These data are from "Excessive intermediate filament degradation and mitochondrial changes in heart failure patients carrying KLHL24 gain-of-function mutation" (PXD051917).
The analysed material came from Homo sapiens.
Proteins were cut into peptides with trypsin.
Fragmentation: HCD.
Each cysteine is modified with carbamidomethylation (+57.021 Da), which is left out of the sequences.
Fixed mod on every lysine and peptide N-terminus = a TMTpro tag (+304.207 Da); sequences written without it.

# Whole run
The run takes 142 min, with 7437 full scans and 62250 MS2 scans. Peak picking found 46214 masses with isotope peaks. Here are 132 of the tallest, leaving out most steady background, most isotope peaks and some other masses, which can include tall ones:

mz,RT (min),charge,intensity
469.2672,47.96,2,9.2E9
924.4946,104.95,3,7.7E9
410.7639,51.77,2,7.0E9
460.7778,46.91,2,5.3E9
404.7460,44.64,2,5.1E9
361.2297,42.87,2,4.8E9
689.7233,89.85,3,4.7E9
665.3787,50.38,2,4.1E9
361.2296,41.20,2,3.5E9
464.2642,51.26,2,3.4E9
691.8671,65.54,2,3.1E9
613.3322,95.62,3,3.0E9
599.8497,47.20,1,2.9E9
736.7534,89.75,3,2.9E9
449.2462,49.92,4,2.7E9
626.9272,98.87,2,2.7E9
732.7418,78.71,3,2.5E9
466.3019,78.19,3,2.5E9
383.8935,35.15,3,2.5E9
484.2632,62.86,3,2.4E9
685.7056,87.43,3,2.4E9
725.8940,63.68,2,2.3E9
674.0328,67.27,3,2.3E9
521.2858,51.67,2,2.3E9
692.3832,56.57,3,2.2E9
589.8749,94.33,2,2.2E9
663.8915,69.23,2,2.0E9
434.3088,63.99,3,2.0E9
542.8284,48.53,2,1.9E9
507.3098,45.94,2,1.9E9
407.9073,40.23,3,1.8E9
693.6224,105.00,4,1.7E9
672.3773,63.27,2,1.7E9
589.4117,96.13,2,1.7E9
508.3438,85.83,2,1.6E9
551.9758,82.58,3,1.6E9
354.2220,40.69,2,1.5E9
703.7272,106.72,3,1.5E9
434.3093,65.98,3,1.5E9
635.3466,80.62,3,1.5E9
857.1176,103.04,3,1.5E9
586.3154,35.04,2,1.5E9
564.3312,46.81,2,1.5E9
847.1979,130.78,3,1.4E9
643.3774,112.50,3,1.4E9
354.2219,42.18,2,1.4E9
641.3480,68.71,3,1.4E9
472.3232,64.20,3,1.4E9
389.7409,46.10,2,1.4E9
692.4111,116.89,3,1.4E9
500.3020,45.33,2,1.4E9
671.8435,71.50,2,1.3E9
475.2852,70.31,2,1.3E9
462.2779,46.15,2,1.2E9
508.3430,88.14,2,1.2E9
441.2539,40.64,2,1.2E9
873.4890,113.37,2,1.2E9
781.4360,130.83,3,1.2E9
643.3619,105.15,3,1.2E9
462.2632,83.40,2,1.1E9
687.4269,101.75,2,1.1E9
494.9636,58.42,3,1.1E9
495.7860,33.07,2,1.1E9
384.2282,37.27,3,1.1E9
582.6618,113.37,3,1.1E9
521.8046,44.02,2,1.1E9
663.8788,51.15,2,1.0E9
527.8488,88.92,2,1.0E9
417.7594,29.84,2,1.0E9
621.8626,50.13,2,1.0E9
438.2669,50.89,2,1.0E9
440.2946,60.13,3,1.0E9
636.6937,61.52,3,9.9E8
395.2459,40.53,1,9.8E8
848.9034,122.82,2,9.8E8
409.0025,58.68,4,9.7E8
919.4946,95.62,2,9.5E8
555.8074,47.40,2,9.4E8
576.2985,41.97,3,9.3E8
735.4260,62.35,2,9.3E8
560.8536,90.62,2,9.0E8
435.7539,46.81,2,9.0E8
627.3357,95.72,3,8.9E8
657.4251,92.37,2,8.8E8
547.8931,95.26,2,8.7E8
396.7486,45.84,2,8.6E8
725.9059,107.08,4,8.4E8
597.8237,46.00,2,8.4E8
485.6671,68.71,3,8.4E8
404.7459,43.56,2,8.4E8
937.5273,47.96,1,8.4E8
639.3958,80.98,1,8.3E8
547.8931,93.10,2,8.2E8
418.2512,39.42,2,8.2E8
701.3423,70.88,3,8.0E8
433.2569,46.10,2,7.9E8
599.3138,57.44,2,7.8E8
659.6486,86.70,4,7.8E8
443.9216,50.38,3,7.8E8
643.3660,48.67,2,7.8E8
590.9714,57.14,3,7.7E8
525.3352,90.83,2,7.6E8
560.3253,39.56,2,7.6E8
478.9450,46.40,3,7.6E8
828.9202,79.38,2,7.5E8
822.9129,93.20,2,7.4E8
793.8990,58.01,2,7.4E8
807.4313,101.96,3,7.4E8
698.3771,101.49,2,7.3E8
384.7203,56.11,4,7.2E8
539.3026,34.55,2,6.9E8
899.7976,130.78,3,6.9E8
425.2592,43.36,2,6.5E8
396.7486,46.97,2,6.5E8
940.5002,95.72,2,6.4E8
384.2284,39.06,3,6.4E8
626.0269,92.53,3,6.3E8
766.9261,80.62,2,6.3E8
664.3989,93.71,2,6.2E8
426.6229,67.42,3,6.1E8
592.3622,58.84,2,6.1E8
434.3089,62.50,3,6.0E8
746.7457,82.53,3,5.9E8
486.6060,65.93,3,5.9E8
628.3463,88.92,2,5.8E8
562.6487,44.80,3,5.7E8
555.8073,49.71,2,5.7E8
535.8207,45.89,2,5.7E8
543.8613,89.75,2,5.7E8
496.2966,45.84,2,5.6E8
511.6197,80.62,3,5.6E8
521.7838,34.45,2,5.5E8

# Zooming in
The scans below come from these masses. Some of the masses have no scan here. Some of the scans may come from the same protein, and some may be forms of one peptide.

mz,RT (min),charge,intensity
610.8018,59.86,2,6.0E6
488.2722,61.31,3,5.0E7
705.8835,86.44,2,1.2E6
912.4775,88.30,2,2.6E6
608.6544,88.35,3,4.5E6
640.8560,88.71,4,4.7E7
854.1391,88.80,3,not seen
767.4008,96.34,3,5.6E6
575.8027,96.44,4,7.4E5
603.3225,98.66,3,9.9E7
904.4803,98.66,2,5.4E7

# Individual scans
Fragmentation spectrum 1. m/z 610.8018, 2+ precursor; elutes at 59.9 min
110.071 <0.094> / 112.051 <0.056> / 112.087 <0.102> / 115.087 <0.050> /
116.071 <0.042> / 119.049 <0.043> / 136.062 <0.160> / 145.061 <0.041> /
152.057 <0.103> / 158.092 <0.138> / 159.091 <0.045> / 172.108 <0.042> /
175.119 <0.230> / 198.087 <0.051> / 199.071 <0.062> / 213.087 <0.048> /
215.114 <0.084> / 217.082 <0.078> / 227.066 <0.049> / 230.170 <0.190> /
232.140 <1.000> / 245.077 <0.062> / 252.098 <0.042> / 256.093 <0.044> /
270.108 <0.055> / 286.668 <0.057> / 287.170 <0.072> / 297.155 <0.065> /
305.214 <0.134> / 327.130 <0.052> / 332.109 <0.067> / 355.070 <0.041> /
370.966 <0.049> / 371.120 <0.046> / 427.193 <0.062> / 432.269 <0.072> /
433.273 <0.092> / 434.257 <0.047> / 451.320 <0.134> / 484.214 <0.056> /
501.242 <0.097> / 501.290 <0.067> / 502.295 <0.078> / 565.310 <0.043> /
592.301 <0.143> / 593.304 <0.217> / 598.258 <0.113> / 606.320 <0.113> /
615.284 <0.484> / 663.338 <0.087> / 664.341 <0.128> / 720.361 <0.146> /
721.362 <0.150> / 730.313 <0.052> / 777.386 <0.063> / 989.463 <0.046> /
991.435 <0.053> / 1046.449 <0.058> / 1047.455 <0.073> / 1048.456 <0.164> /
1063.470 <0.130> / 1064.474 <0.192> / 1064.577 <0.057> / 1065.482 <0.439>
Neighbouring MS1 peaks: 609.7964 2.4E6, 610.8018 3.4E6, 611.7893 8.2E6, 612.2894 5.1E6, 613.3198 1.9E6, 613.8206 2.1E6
Peaks accounted for:
| m/z | ion |
|---|---|
| 175.119 | y1 |
| 232.140 | y2 |
| 501.242 | y5 |
| 615.284 | y6 |
| 730.313 | y7 |
| 606.320 | b2 |
| 720.361 | b3 |
| 777.386 | b4 |
| 989.463 | b6 |
| 158.092 | y1-NH3 |
| 215.114 | y2-NH3 |
| 427.193 | y4-NH3 |
| 484.214 | y5-NH3 |
| 598.258 | y6-NH3 |
| 270.108 | int GPD |
| 327.130 | int GPDG |
| 112.087 | imm(R-NH3) |
| 159.091 | imm(W) |
| 305.214 | whole tag |
Best hit: WDNGPDGR
Confidence: 0.99
Close rivals: n/a
Source protein: Tubulin--tyrosine ligase-like protein 12 (TTLL12, Q14166)

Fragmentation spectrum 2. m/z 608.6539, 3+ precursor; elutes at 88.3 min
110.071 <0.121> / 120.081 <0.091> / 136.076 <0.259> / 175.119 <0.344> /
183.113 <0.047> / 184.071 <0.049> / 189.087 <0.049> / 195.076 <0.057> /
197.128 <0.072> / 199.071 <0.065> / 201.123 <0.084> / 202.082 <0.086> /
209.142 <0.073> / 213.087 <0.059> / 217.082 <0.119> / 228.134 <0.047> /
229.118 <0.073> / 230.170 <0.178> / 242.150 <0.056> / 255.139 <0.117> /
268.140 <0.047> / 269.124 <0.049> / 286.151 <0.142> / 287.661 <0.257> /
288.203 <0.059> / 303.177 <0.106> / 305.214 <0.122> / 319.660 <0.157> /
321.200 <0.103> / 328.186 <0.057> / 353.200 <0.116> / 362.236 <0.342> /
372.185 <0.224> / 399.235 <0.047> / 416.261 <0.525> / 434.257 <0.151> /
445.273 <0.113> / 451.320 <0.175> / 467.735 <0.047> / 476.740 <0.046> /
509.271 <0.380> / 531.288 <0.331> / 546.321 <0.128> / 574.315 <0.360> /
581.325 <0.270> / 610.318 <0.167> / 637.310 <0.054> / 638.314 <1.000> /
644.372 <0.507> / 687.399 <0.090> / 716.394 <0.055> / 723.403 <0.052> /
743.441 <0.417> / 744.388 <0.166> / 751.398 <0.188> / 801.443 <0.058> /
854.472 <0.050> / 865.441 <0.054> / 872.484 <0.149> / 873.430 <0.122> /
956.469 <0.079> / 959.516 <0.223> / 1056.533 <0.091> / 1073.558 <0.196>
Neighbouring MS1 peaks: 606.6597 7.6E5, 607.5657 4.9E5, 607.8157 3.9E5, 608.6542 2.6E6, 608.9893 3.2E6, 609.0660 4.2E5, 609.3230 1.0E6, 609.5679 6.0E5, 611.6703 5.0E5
Peaks accounted for:
| m/z | ion |
|---|---|
| 175.119 | y1 |
| 303.177 | y2 |
| 416.261 | y3 |
| 531.288 | y4 |
| 644.372 | y5 |
| 743.441 | y6 |
| 872.484 | y7 |
| 959.516 | y8 |
| 1073.558 | y9 |
| 362.236 | b1 |
| 509.271 | b2 |
| 638.314 | b3 |
| 751.398 | b4 |
| 865.441 | b5 |
| 286.151 | y2-NH3 |
| 399.235 | y3-NH3 |
| 854.472 | y7-H2O |
| 1056.533 | y9-NH3 |
| 445.273 | b2-CH4SO |
| 574.315 | b3-CH4SO |
| 687.399 | b4-CH4SO |
| 801.443 | b5-CH4SO |
| 610.318 | a3 |
| 723.403 | a4 |
| 184.071 | int NS-H2O |
| 189.087 | int SE-CO |
| 199.071 | int SE-H2O |
| 201.123 | int EV-CO |
| 202.082 | int NS |
| 217.082 | int SE |
| 228.134 | int LN |
| 229.118 | int EV |
| 242.150 | int IQ |
| 328.186 | int VLD |
| 305.214 | whole tag |
Best hit: GM[+15.9949]ELNSEVLDIQR
Confidence: 0.99
Close rivals: n/a
Source protein: Nebulette (NEBL, O76041)

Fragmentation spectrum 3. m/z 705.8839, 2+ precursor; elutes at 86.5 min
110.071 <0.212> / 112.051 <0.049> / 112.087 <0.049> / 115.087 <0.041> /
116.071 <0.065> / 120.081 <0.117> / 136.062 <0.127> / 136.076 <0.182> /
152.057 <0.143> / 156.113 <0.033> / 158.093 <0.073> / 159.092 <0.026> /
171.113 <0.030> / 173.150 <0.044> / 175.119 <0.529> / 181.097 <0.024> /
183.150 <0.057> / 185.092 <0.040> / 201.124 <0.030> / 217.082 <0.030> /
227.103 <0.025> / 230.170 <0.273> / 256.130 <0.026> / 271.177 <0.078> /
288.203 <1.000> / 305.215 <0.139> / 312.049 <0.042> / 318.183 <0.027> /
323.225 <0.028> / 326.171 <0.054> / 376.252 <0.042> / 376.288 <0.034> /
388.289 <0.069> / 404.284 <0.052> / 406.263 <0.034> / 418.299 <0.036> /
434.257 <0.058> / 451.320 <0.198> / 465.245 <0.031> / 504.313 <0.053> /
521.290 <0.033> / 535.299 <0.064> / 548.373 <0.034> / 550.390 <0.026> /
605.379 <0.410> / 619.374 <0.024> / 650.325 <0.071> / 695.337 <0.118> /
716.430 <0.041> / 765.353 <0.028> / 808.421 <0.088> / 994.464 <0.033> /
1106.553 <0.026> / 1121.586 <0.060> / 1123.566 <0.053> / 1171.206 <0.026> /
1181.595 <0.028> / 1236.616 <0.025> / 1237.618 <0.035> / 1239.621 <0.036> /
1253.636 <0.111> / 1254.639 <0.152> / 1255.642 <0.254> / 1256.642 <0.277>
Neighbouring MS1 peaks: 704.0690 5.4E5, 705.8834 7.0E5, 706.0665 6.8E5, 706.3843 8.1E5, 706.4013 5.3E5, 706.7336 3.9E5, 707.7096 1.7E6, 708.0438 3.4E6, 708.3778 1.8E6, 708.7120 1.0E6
Peaks accounted for:
| m/z | ion |
|---|---|
| 175.119 | y1 |
| 288.203 | y2 |
| 716.430 | y6 |
| 465.245 | b1 |
| 695.337 | b3 |
| 808.421 | b4 |
| 1123.566 | b7 |
| 158.093 | y1-NH3 |
| 271.177 | y2-NH3 |
| 112.087 | imm(R-NH3) |
| 305.215 | whole tag |
Best hit: CTELISDIR
Confidence: 0.98
Close rivals: n/a
Source protein: Nebulette (NEBL, O76041)

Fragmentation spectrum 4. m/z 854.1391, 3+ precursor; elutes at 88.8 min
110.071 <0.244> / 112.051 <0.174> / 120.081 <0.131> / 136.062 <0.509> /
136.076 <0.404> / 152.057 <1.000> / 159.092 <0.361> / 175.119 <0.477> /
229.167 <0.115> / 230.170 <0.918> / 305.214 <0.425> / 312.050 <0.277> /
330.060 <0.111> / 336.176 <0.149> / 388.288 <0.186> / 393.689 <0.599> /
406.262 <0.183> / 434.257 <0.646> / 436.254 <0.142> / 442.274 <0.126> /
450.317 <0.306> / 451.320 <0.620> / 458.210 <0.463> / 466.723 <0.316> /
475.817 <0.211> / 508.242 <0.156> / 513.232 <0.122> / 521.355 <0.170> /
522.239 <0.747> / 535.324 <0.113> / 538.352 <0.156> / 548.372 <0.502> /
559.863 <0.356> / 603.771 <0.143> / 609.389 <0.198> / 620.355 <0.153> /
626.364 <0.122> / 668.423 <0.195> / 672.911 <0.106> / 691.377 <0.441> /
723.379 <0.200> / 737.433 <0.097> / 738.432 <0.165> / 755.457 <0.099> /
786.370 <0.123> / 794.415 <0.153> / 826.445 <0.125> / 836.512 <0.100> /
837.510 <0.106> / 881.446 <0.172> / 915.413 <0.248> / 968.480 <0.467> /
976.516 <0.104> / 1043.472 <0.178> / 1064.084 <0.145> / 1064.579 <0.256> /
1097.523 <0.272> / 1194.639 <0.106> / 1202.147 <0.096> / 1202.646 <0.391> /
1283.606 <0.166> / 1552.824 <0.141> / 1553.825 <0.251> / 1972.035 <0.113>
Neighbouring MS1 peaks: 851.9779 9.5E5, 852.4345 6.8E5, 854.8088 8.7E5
Peaks accounted for:
| m/z | ion |
|---|---|
| 451.320 | y1 |
| 538.352 | y2 |
| 609.389 | y3 |
| 738.432 | y4 |
| 1064.084 | y17²⁺ |
| 434.257 | b1 |
| 620.355 | b9²⁺ |
| 976.516 | b15²⁺ |
| 406.262 | a1 |
| 110.071 | imm(H) |
| 120.081 | imm(F) |
| 305.214 | whole tag |
| 1064.579 | y17²⁺ isotope |
Best hit: EPAVIGRPDFEHAVEASK
Confidence: 0.90
Close rivals: n/a
Source protein: Nebulette (NEBL, O76041)

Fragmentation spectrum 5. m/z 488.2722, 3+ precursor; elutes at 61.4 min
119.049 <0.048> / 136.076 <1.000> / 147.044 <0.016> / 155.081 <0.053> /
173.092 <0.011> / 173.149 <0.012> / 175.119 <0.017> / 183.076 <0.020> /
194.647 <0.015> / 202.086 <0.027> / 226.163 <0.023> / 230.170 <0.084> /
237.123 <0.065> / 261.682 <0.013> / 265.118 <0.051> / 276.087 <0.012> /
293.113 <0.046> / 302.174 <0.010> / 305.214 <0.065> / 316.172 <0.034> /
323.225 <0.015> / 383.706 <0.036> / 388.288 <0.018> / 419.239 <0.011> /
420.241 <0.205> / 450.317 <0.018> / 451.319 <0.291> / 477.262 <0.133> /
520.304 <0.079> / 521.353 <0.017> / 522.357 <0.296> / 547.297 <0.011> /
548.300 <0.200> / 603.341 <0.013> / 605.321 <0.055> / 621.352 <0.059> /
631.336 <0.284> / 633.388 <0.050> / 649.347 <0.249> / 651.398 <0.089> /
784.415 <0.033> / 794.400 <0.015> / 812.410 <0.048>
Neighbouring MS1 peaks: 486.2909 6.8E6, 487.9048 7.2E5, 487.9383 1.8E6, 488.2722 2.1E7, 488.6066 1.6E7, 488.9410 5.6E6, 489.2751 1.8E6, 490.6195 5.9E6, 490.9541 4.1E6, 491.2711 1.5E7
Peaks accounted for:
| m/z | ion |
|---|---|
| 451.319 | y1 |
| 226.163 | y1²⁺ |
| 522.357 | y2 |
| 261.682 | y2²⁺ |
| 136.076 | imm(Y) |
| 305.214 | whole tag |
Best hit: AAEDSYAK
Confidence: 0.65
Close rivals: n/a
Source protein: Kinetochore protein Nuf2 (NUF2, Q9BZD4), if the peptide is right

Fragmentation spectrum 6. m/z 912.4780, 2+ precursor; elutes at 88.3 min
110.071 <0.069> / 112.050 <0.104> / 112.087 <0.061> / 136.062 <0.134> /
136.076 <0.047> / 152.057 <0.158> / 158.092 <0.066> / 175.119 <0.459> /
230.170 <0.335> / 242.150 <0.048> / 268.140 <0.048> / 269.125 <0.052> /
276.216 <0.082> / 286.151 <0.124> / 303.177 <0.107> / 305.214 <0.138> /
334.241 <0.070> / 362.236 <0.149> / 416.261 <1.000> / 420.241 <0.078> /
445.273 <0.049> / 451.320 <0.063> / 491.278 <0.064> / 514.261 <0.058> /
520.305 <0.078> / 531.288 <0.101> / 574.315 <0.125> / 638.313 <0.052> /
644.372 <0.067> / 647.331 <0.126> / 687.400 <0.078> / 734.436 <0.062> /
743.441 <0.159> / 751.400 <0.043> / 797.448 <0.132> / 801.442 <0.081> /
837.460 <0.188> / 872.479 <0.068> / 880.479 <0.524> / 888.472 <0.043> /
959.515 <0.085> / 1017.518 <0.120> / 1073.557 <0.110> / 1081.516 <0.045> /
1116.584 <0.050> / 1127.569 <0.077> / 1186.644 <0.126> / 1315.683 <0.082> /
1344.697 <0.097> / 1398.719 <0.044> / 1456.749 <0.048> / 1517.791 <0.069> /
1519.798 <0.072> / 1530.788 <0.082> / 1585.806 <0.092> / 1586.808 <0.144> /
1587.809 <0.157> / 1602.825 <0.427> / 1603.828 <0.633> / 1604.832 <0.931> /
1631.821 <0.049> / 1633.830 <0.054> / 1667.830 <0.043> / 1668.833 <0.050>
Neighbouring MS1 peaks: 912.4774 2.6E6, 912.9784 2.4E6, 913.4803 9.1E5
The same neutral mass as scan 2, in a different charge state and at about the same time. The peaks in common include scan 2's y2, y3, y4, y5, y6, y7, y8 and y9.
Peaks accounted for:
| m/z | ion |
|---|---|
| 175.119 | y1 |
| 303.177 | y2 |
| 416.261 | y3 |
| 531.288 | y4 |
| 644.372 | y5 |
| 743.441 | y6 |
| 872.479 | y7 |
| 959.515 | y8 |
| 1073.557 | y9 |
| 1186.644 | y10 |
| 1315.683 | y11 |
| 362.236 | b1 |
| 638.313 | b3 |
| 751.400 | b4 |
| 1081.516 | b7 |
| 158.092 | y1-NH3 |
| 286.151 | y2-NH3 |
| 514.261 | y4-NH3 |
| 1398.719 | y12-CH4SO |
| 445.273 | b2-CH4SO |
| 574.315 | b3-CH4SO |
| 687.400 | b4-CH4SO |
| 801.442 | b5-CH4SO |
| 888.472 | b6-CH4SO |
| 1017.518 | b7-CH4SO |
| 1116.584 | b8-CH4SO |
| 1344.697 | b10-CH4SO |
| 1631.821 | b12-H2O |
| 334.241 | a1 |
| 880.479 | prec-CH4SO²⁺ |
| 112.087 | imm(R-NH3) |
| 305.214 | whole tag |
Best hit: GM[+15.9949]ELNSEVLDIQR
Confidence: 0.99
Close rivals: n/a
Source protein: Nebulette (NEBL, O76041)

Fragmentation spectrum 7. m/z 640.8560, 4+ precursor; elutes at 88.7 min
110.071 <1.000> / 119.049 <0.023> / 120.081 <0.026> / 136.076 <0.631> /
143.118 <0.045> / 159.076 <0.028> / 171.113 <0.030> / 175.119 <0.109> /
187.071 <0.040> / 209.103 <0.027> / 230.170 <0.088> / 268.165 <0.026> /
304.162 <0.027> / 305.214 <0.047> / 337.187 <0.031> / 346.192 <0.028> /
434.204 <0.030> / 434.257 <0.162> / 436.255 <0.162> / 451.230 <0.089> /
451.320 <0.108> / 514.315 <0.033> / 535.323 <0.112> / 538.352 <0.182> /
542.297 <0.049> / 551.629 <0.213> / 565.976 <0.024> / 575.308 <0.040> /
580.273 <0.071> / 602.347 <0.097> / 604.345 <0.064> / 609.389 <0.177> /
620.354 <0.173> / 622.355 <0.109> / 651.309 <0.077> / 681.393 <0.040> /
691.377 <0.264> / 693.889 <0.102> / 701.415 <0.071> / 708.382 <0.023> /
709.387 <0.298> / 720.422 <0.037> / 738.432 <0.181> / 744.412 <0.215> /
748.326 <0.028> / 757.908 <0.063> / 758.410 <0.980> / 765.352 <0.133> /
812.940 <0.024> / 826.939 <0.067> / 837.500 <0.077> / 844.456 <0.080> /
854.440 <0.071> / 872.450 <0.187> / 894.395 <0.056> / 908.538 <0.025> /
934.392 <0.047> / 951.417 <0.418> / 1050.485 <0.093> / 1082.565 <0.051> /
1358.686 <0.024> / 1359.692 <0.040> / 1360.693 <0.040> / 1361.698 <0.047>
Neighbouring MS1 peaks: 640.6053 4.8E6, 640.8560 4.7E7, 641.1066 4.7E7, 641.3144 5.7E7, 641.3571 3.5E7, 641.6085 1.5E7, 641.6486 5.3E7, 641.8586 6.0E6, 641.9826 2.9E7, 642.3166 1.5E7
The same neutral mass as scan 4, in a different charge state and at about the same time. Shared peaks include that scan's b1, b9²⁺, y1, y2, y3 and y4.
Peaks accounted for:
| m/z | ion |
|---|---|
| 451.320 | y1 |
| 538.352 | y2 |
| 609.389 | y3 |
| 738.432 | y4 |
| 837.500 | y5 |
| 908.538 | y6 |
| 434.257 | b1 |
| 602.347 | b3 |
| 701.415 | b4 |
| 514.315 | b7²⁺ |
| 620.354 | b9²⁺ |
| 693.889 | b10²⁺ |
| 758.410 | b11²⁺ |
| 826.939 | b12²⁺ |
| 551.629 | b12³⁺ |
| 575.308 | b13³⁺ |
| 720.422 | y4-H2O |
| 143.118 | int AV-CO |
| 159.076 | int AS |
| 171.113 | int AV |
| 209.103 | int HA |
| 268.165 | int PAV |
| 110.071 | imm(H) |
| 120.081 | imm(F) |
| 305.214 | whole tag |
Best hit: EPAVIGRPDFEHAVEASK
Confidence: 0.99
Close rivals: n/a
Source protein: Nebulette (NEBL, O76041)
Looks chimeric with: MVSSYVGENAEFER/3 at m/z 641.31, with y1 175.119, y2 304.162, y3 451.230, b2 535.323, y4 580.273, b3 622.355, y5 651.309, b4 709.387, y6 765.352, b5 872.450, y7 894.395, y8 951.417, y9 1050.485

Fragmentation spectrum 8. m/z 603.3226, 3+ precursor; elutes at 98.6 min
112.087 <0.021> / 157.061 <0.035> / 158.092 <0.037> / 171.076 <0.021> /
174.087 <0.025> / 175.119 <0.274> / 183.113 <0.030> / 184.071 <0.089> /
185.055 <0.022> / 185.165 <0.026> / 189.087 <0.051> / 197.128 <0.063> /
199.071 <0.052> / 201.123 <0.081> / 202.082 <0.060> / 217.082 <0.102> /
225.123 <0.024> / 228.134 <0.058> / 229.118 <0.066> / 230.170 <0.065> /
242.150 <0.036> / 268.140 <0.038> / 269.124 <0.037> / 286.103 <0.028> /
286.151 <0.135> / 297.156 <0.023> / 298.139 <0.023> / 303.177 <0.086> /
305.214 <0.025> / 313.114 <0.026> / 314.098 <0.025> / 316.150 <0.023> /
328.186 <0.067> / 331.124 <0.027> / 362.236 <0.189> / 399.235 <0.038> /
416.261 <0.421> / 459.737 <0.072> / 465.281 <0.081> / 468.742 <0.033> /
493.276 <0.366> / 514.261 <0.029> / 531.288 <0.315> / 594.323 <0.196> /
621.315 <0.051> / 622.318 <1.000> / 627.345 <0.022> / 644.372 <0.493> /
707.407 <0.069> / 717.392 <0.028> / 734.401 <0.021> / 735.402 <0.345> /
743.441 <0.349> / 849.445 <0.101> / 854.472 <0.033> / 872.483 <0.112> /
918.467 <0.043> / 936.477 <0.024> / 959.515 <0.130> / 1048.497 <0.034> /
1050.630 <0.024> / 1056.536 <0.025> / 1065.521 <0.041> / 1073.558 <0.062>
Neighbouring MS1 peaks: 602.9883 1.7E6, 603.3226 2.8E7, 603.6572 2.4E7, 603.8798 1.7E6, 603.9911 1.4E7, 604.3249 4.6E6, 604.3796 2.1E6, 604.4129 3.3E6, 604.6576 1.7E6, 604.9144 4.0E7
Relative to scan 2, the neutral mass is about 15.99 Da lighter. The peaks in common include that scan's y2, y3, y4, y5, y6, y7, y8 and y9. Shifted by that mass: scan 2's b2 to 493.276, b3 to 622.318, b4 to 735.402, b5 to 849.445.
Peaks accounted for:
| m/z | ion |
|---|---|
| 175.119 | y1 |
| 303.177 | y2 |
| 416.261 | y3 |
| 531.288 | y4 |
| 644.372 | y5 |
| 743.441 | y6 |
| 872.483 | y7 |
| 959.515 | y8 |
| 1073.558 | y9 |
| 362.236 | b1 |
| 493.276 | b2 |
| 622.318 | b3 |
| 735.402 | b4 |
| 849.445 | b5 |
| 936.477 | b6 |
| 1065.521 | b7 |
| 158.092 | y1-NH3 |
| 286.151 | y2-NH3 |
| 399.235 | y3-NH3 |
| 514.261 | y4-NH3 |
| 627.345 | y5-NH3 |
| 854.472 | y7-H2O |
| 1056.536 | y9-NH3 |
| 717.392 | b4-H2O |
| 918.467 | b6-H2O |
| 1048.497 | b7-NH3 |
| 465.281 | a2 |
| 594.323 | a3 |
| 707.407 | a4 |
| 174.087 | int NS-CO |
| 184.071 | int NS-H2O |
| 189.087 | int SE-CO |
| 199.071 | int SE-H2O |
| 201.123 | int EV-CO |
| 202.082 | int NS |
| 217.082 | int SE |
| 228.134 | int LN |
| 229.118 | int EV |
| 242.150 | int IQ |
| 298.139 | int SEV-H2O |
| 313.114 | int NSE-H2O |
| 316.150 | int SEV |
| 328.186 | int VLD |
| 331.124 | int NSE |
| 112.087 | imm(R-NH3) |
| 305.214 | whole tag |
Best hit: GMELNSEVLDIQR
Confidence: 0.99
Close rivals: n/a
Source protein: Nebulette (NEBL, O76041)

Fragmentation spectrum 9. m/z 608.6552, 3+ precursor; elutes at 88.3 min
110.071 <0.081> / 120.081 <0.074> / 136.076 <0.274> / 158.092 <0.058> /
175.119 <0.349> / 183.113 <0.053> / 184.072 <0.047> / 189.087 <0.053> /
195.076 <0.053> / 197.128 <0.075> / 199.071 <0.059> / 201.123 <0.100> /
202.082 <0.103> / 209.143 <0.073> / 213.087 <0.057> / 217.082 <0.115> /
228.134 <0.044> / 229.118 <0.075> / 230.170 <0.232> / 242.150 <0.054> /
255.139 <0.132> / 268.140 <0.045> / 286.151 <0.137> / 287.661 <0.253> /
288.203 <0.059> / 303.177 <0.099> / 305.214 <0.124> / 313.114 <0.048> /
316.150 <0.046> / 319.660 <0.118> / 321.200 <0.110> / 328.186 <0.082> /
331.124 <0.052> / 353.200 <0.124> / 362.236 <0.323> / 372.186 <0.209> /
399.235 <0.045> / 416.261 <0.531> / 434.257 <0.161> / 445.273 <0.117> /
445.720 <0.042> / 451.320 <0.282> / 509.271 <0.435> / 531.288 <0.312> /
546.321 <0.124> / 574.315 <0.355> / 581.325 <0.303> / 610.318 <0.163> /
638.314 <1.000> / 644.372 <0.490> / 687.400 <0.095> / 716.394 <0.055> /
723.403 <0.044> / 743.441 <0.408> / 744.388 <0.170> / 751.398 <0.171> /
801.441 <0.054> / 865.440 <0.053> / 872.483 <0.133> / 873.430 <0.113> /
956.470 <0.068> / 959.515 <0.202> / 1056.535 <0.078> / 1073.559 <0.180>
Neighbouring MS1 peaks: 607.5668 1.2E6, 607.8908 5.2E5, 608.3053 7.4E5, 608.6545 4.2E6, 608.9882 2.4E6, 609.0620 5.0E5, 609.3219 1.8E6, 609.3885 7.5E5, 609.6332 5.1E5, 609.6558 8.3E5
The same neutral mass as scan 6, in a different charge state and at about the same time. The peaks in common include that scan's y2, y3, y4, y5, y6, y7, y8 and y9.
Peaks accounted for:
| m/z | ion |
|---|---|
| 175.119 | y1 |
| 303.177 | y2 |
| 416.261 | y3 |
| 531.288 | y4 |
| 644.372 | y5 |
| 743.441 | y6 |
| 872.483 | y7 |
| 959.515 | y8 |
| 1073.559 | y9 |
| 362.236 | b1 |
| 509.271 | b2 |
| 638.314 | b3 |
| 751.398 | b4 |
| 865.440 | b5 |
| 158.092 | y1-NH3 |
| 286.151 | y2-NH3 |
| 399.235 | y3-NH3 |
| 1056.535 | y9-NH3 |
| 445.273 | b2-CH4SO |
| 574.315 | b3-CH4SO |
| 687.400 | b4-CH4SO |
| 801.441 | b5-CH4SO |
| 610.318 | a3 |
| 723.403 | a4 |
| 184.072 | int NS-H2O |
| 189.087 | int SE-CO |
| 199.071 | int SE-H2O |
| 201.123 | int EV-CO |
| 202.082 | int NS |
| 217.082 | int SE |
| 228.134 | int LN |
| 229.118 | int EV |
| 242.150 | int IQ |
| 313.114 | int NSE-H2O |
| 316.150 | int SEV |
| 328.186 | int VLD |
| 331.124 | int NSE |
| 305.214 | whole tag |
Best hit: GM[+15.9949]ELNSEVLDIQR
Confidence: 0.99
Close rivals: n/a
Source protein: Nebulette (NEBL, O76041)

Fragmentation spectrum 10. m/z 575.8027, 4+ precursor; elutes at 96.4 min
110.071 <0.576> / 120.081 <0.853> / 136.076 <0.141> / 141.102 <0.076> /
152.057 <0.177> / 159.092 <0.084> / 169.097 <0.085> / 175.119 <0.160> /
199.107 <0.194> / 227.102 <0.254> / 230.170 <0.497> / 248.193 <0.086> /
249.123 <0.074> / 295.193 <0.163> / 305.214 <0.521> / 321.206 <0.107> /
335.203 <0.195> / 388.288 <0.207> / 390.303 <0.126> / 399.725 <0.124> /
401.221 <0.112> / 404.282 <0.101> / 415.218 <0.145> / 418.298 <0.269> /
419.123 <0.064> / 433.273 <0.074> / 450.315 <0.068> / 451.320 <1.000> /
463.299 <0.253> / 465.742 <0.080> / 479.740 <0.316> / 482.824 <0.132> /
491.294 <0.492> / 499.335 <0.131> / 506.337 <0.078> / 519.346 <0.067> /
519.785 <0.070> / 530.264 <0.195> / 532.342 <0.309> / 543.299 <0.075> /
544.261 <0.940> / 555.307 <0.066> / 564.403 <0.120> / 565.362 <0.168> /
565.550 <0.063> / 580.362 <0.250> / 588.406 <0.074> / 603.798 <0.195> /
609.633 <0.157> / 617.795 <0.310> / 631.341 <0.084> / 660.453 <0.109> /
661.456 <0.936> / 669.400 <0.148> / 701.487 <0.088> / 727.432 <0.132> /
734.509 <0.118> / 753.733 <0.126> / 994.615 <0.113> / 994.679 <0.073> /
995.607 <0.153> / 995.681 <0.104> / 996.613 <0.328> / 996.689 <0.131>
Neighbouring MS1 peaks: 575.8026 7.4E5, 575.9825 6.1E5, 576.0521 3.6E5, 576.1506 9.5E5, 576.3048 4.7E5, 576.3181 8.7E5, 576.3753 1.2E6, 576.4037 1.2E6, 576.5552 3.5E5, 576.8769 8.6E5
Peaks accounted for:
| m/z | ion |
|---|---|
| 451.320 | y1 |
| 580.362 | y2 |
| 727.432 | y3 |
| 433.273 | b1 |
| 532.342 | b2 |
| 669.400 | b3 |
| 335.203 | b3²⁺ |
| 415.218 | b4²⁺ |
| 479.740 | b5²⁺ |
| 544.261 | b6²⁺ |
| 617.795 | b7²⁺ |
| 419.123 | int CEE |
| 110.071 | imm(H) |
| 120.081 | imm(F) |
| 305.214 | whole tag |
Best hit: QVHCEEFIPEFEK
Confidence: 0.99
Close rivals: n/a
Source protein: Tubulin--tyrosine ligase-like protein 12 (TTLL12, Q14166)

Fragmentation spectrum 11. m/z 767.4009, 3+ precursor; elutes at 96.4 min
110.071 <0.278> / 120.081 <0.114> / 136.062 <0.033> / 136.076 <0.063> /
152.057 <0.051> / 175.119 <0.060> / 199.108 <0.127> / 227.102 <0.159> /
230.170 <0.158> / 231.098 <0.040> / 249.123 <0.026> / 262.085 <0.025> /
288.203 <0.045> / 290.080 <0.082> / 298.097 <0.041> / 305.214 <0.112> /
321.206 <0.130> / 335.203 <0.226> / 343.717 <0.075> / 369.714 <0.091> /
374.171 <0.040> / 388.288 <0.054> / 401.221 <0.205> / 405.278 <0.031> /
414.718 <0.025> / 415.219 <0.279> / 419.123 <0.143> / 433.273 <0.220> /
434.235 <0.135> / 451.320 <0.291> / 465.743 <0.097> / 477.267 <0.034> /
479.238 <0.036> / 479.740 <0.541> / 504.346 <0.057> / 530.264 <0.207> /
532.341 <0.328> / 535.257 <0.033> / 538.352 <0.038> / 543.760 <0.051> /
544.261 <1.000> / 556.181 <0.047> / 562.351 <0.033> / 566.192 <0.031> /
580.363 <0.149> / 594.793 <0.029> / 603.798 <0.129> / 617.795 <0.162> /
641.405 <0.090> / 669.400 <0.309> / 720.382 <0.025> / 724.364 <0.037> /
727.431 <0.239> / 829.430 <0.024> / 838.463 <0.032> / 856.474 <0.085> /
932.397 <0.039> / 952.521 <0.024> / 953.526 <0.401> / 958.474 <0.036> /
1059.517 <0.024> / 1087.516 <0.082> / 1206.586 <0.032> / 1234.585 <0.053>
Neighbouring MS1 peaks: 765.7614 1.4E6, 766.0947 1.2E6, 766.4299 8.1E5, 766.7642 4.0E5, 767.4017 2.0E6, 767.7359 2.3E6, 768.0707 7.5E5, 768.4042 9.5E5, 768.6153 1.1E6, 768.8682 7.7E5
Same neutral mass as scan 10, at another charge and at about the same time. Shared peaks include scan 10's b3²⁺, b4²⁺, b5²⁺, b6²⁺, b7²⁺, y1, y2 and y3.
Peaks accounted for:
| m/z | ion |
|---|---|
| 451.320 | y1 |
| 580.363 | y2 |
| 727.431 | y3 |
| 856.474 | y4 |
| 953.526 | y5 |
| 477.267 | y5²⁺ |
| 433.273 | b1 |
| 532.341 | b2 |
| 669.400 | b3 |
| 335.203 | b3²⁺ |
| 829.430 | b4 |
| 415.219 | b4²⁺ |
| 958.474 | b5 |
| 479.740 | b5²⁺ |
| 1087.516 | b6 |
| 544.261 | b6²⁺ |
| 1234.585 | b7 |
| 617.795 | b7²⁺ |
| 562.351 | y2-H2O |
| 838.463 | y4-H2O |
| 535.257 | b6-H2O²⁺ |
| 405.278 | a1 |
| 504.346 | a2 |
| 641.405 | a3 |
| 1059.517 | a6 |
| 1206.586 | a7 |
| 199.108 | int PE-CO |
| 227.102 | int PE |
| 262.085 | int CE-CO |
| 290.080 | int CE |
| 298.097 | int HC |
| 374.171 | int PEF |
| 419.123 | int CEE |
| 556.181 | int HCEE |
| 566.192 | int CEEF |
| 110.071 | imm(H) |
| 120.081 | imm(F) |
| 305.214 | whole tag |
Best hit: QVHCEEFIPEFEK
Confidence: 0.99
Close rivals: n/a
Source protein: Tubulin--tyrosine ligase-like protein 12 (TTLL12, Q14166)

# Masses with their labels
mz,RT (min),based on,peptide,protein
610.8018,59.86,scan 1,WDNGPDGR,TTLL12
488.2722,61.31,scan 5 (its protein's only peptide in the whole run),AAEDSYAK (uncertain),"NUF2, if the peptide is right (rests on one peptide)"
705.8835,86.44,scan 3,CTELISDIR,NEBL
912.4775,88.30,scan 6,GM[+15.9949]ELNSEVLDIQR,NEBL
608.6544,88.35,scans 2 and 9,GM[+15.9949]ELNSEVLDIQR,NEBL
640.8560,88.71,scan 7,EPAVIGRPDFEHAVEASK,NEBL
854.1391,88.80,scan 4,EPAVIGRPDFEHAVEASK,NEBL
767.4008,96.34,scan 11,QVHCEEFIPEFEK,TTLL12
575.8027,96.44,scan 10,QVHCEEFIPEFEK,TTLL12
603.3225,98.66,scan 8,GMELNSEVLDIQR,NEBL
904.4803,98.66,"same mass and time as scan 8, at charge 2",GMELNSEVLDIQR,NEBL

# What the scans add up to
- Scans 1, 10 and 11: 2 peptides of Tubulin--tyrosine ligase-like protein 12 (TTLL12, Q14166). These scans cover residues 525-537 and 589-596 of its 644 residues.
- Scans 2, 3, 4, 6, 7, 8 and 9: 3 peptides of Nebulette (NEBL, O76041). These scans cover residues 45-53, 207-224 and 424-436 of its 1014 residues.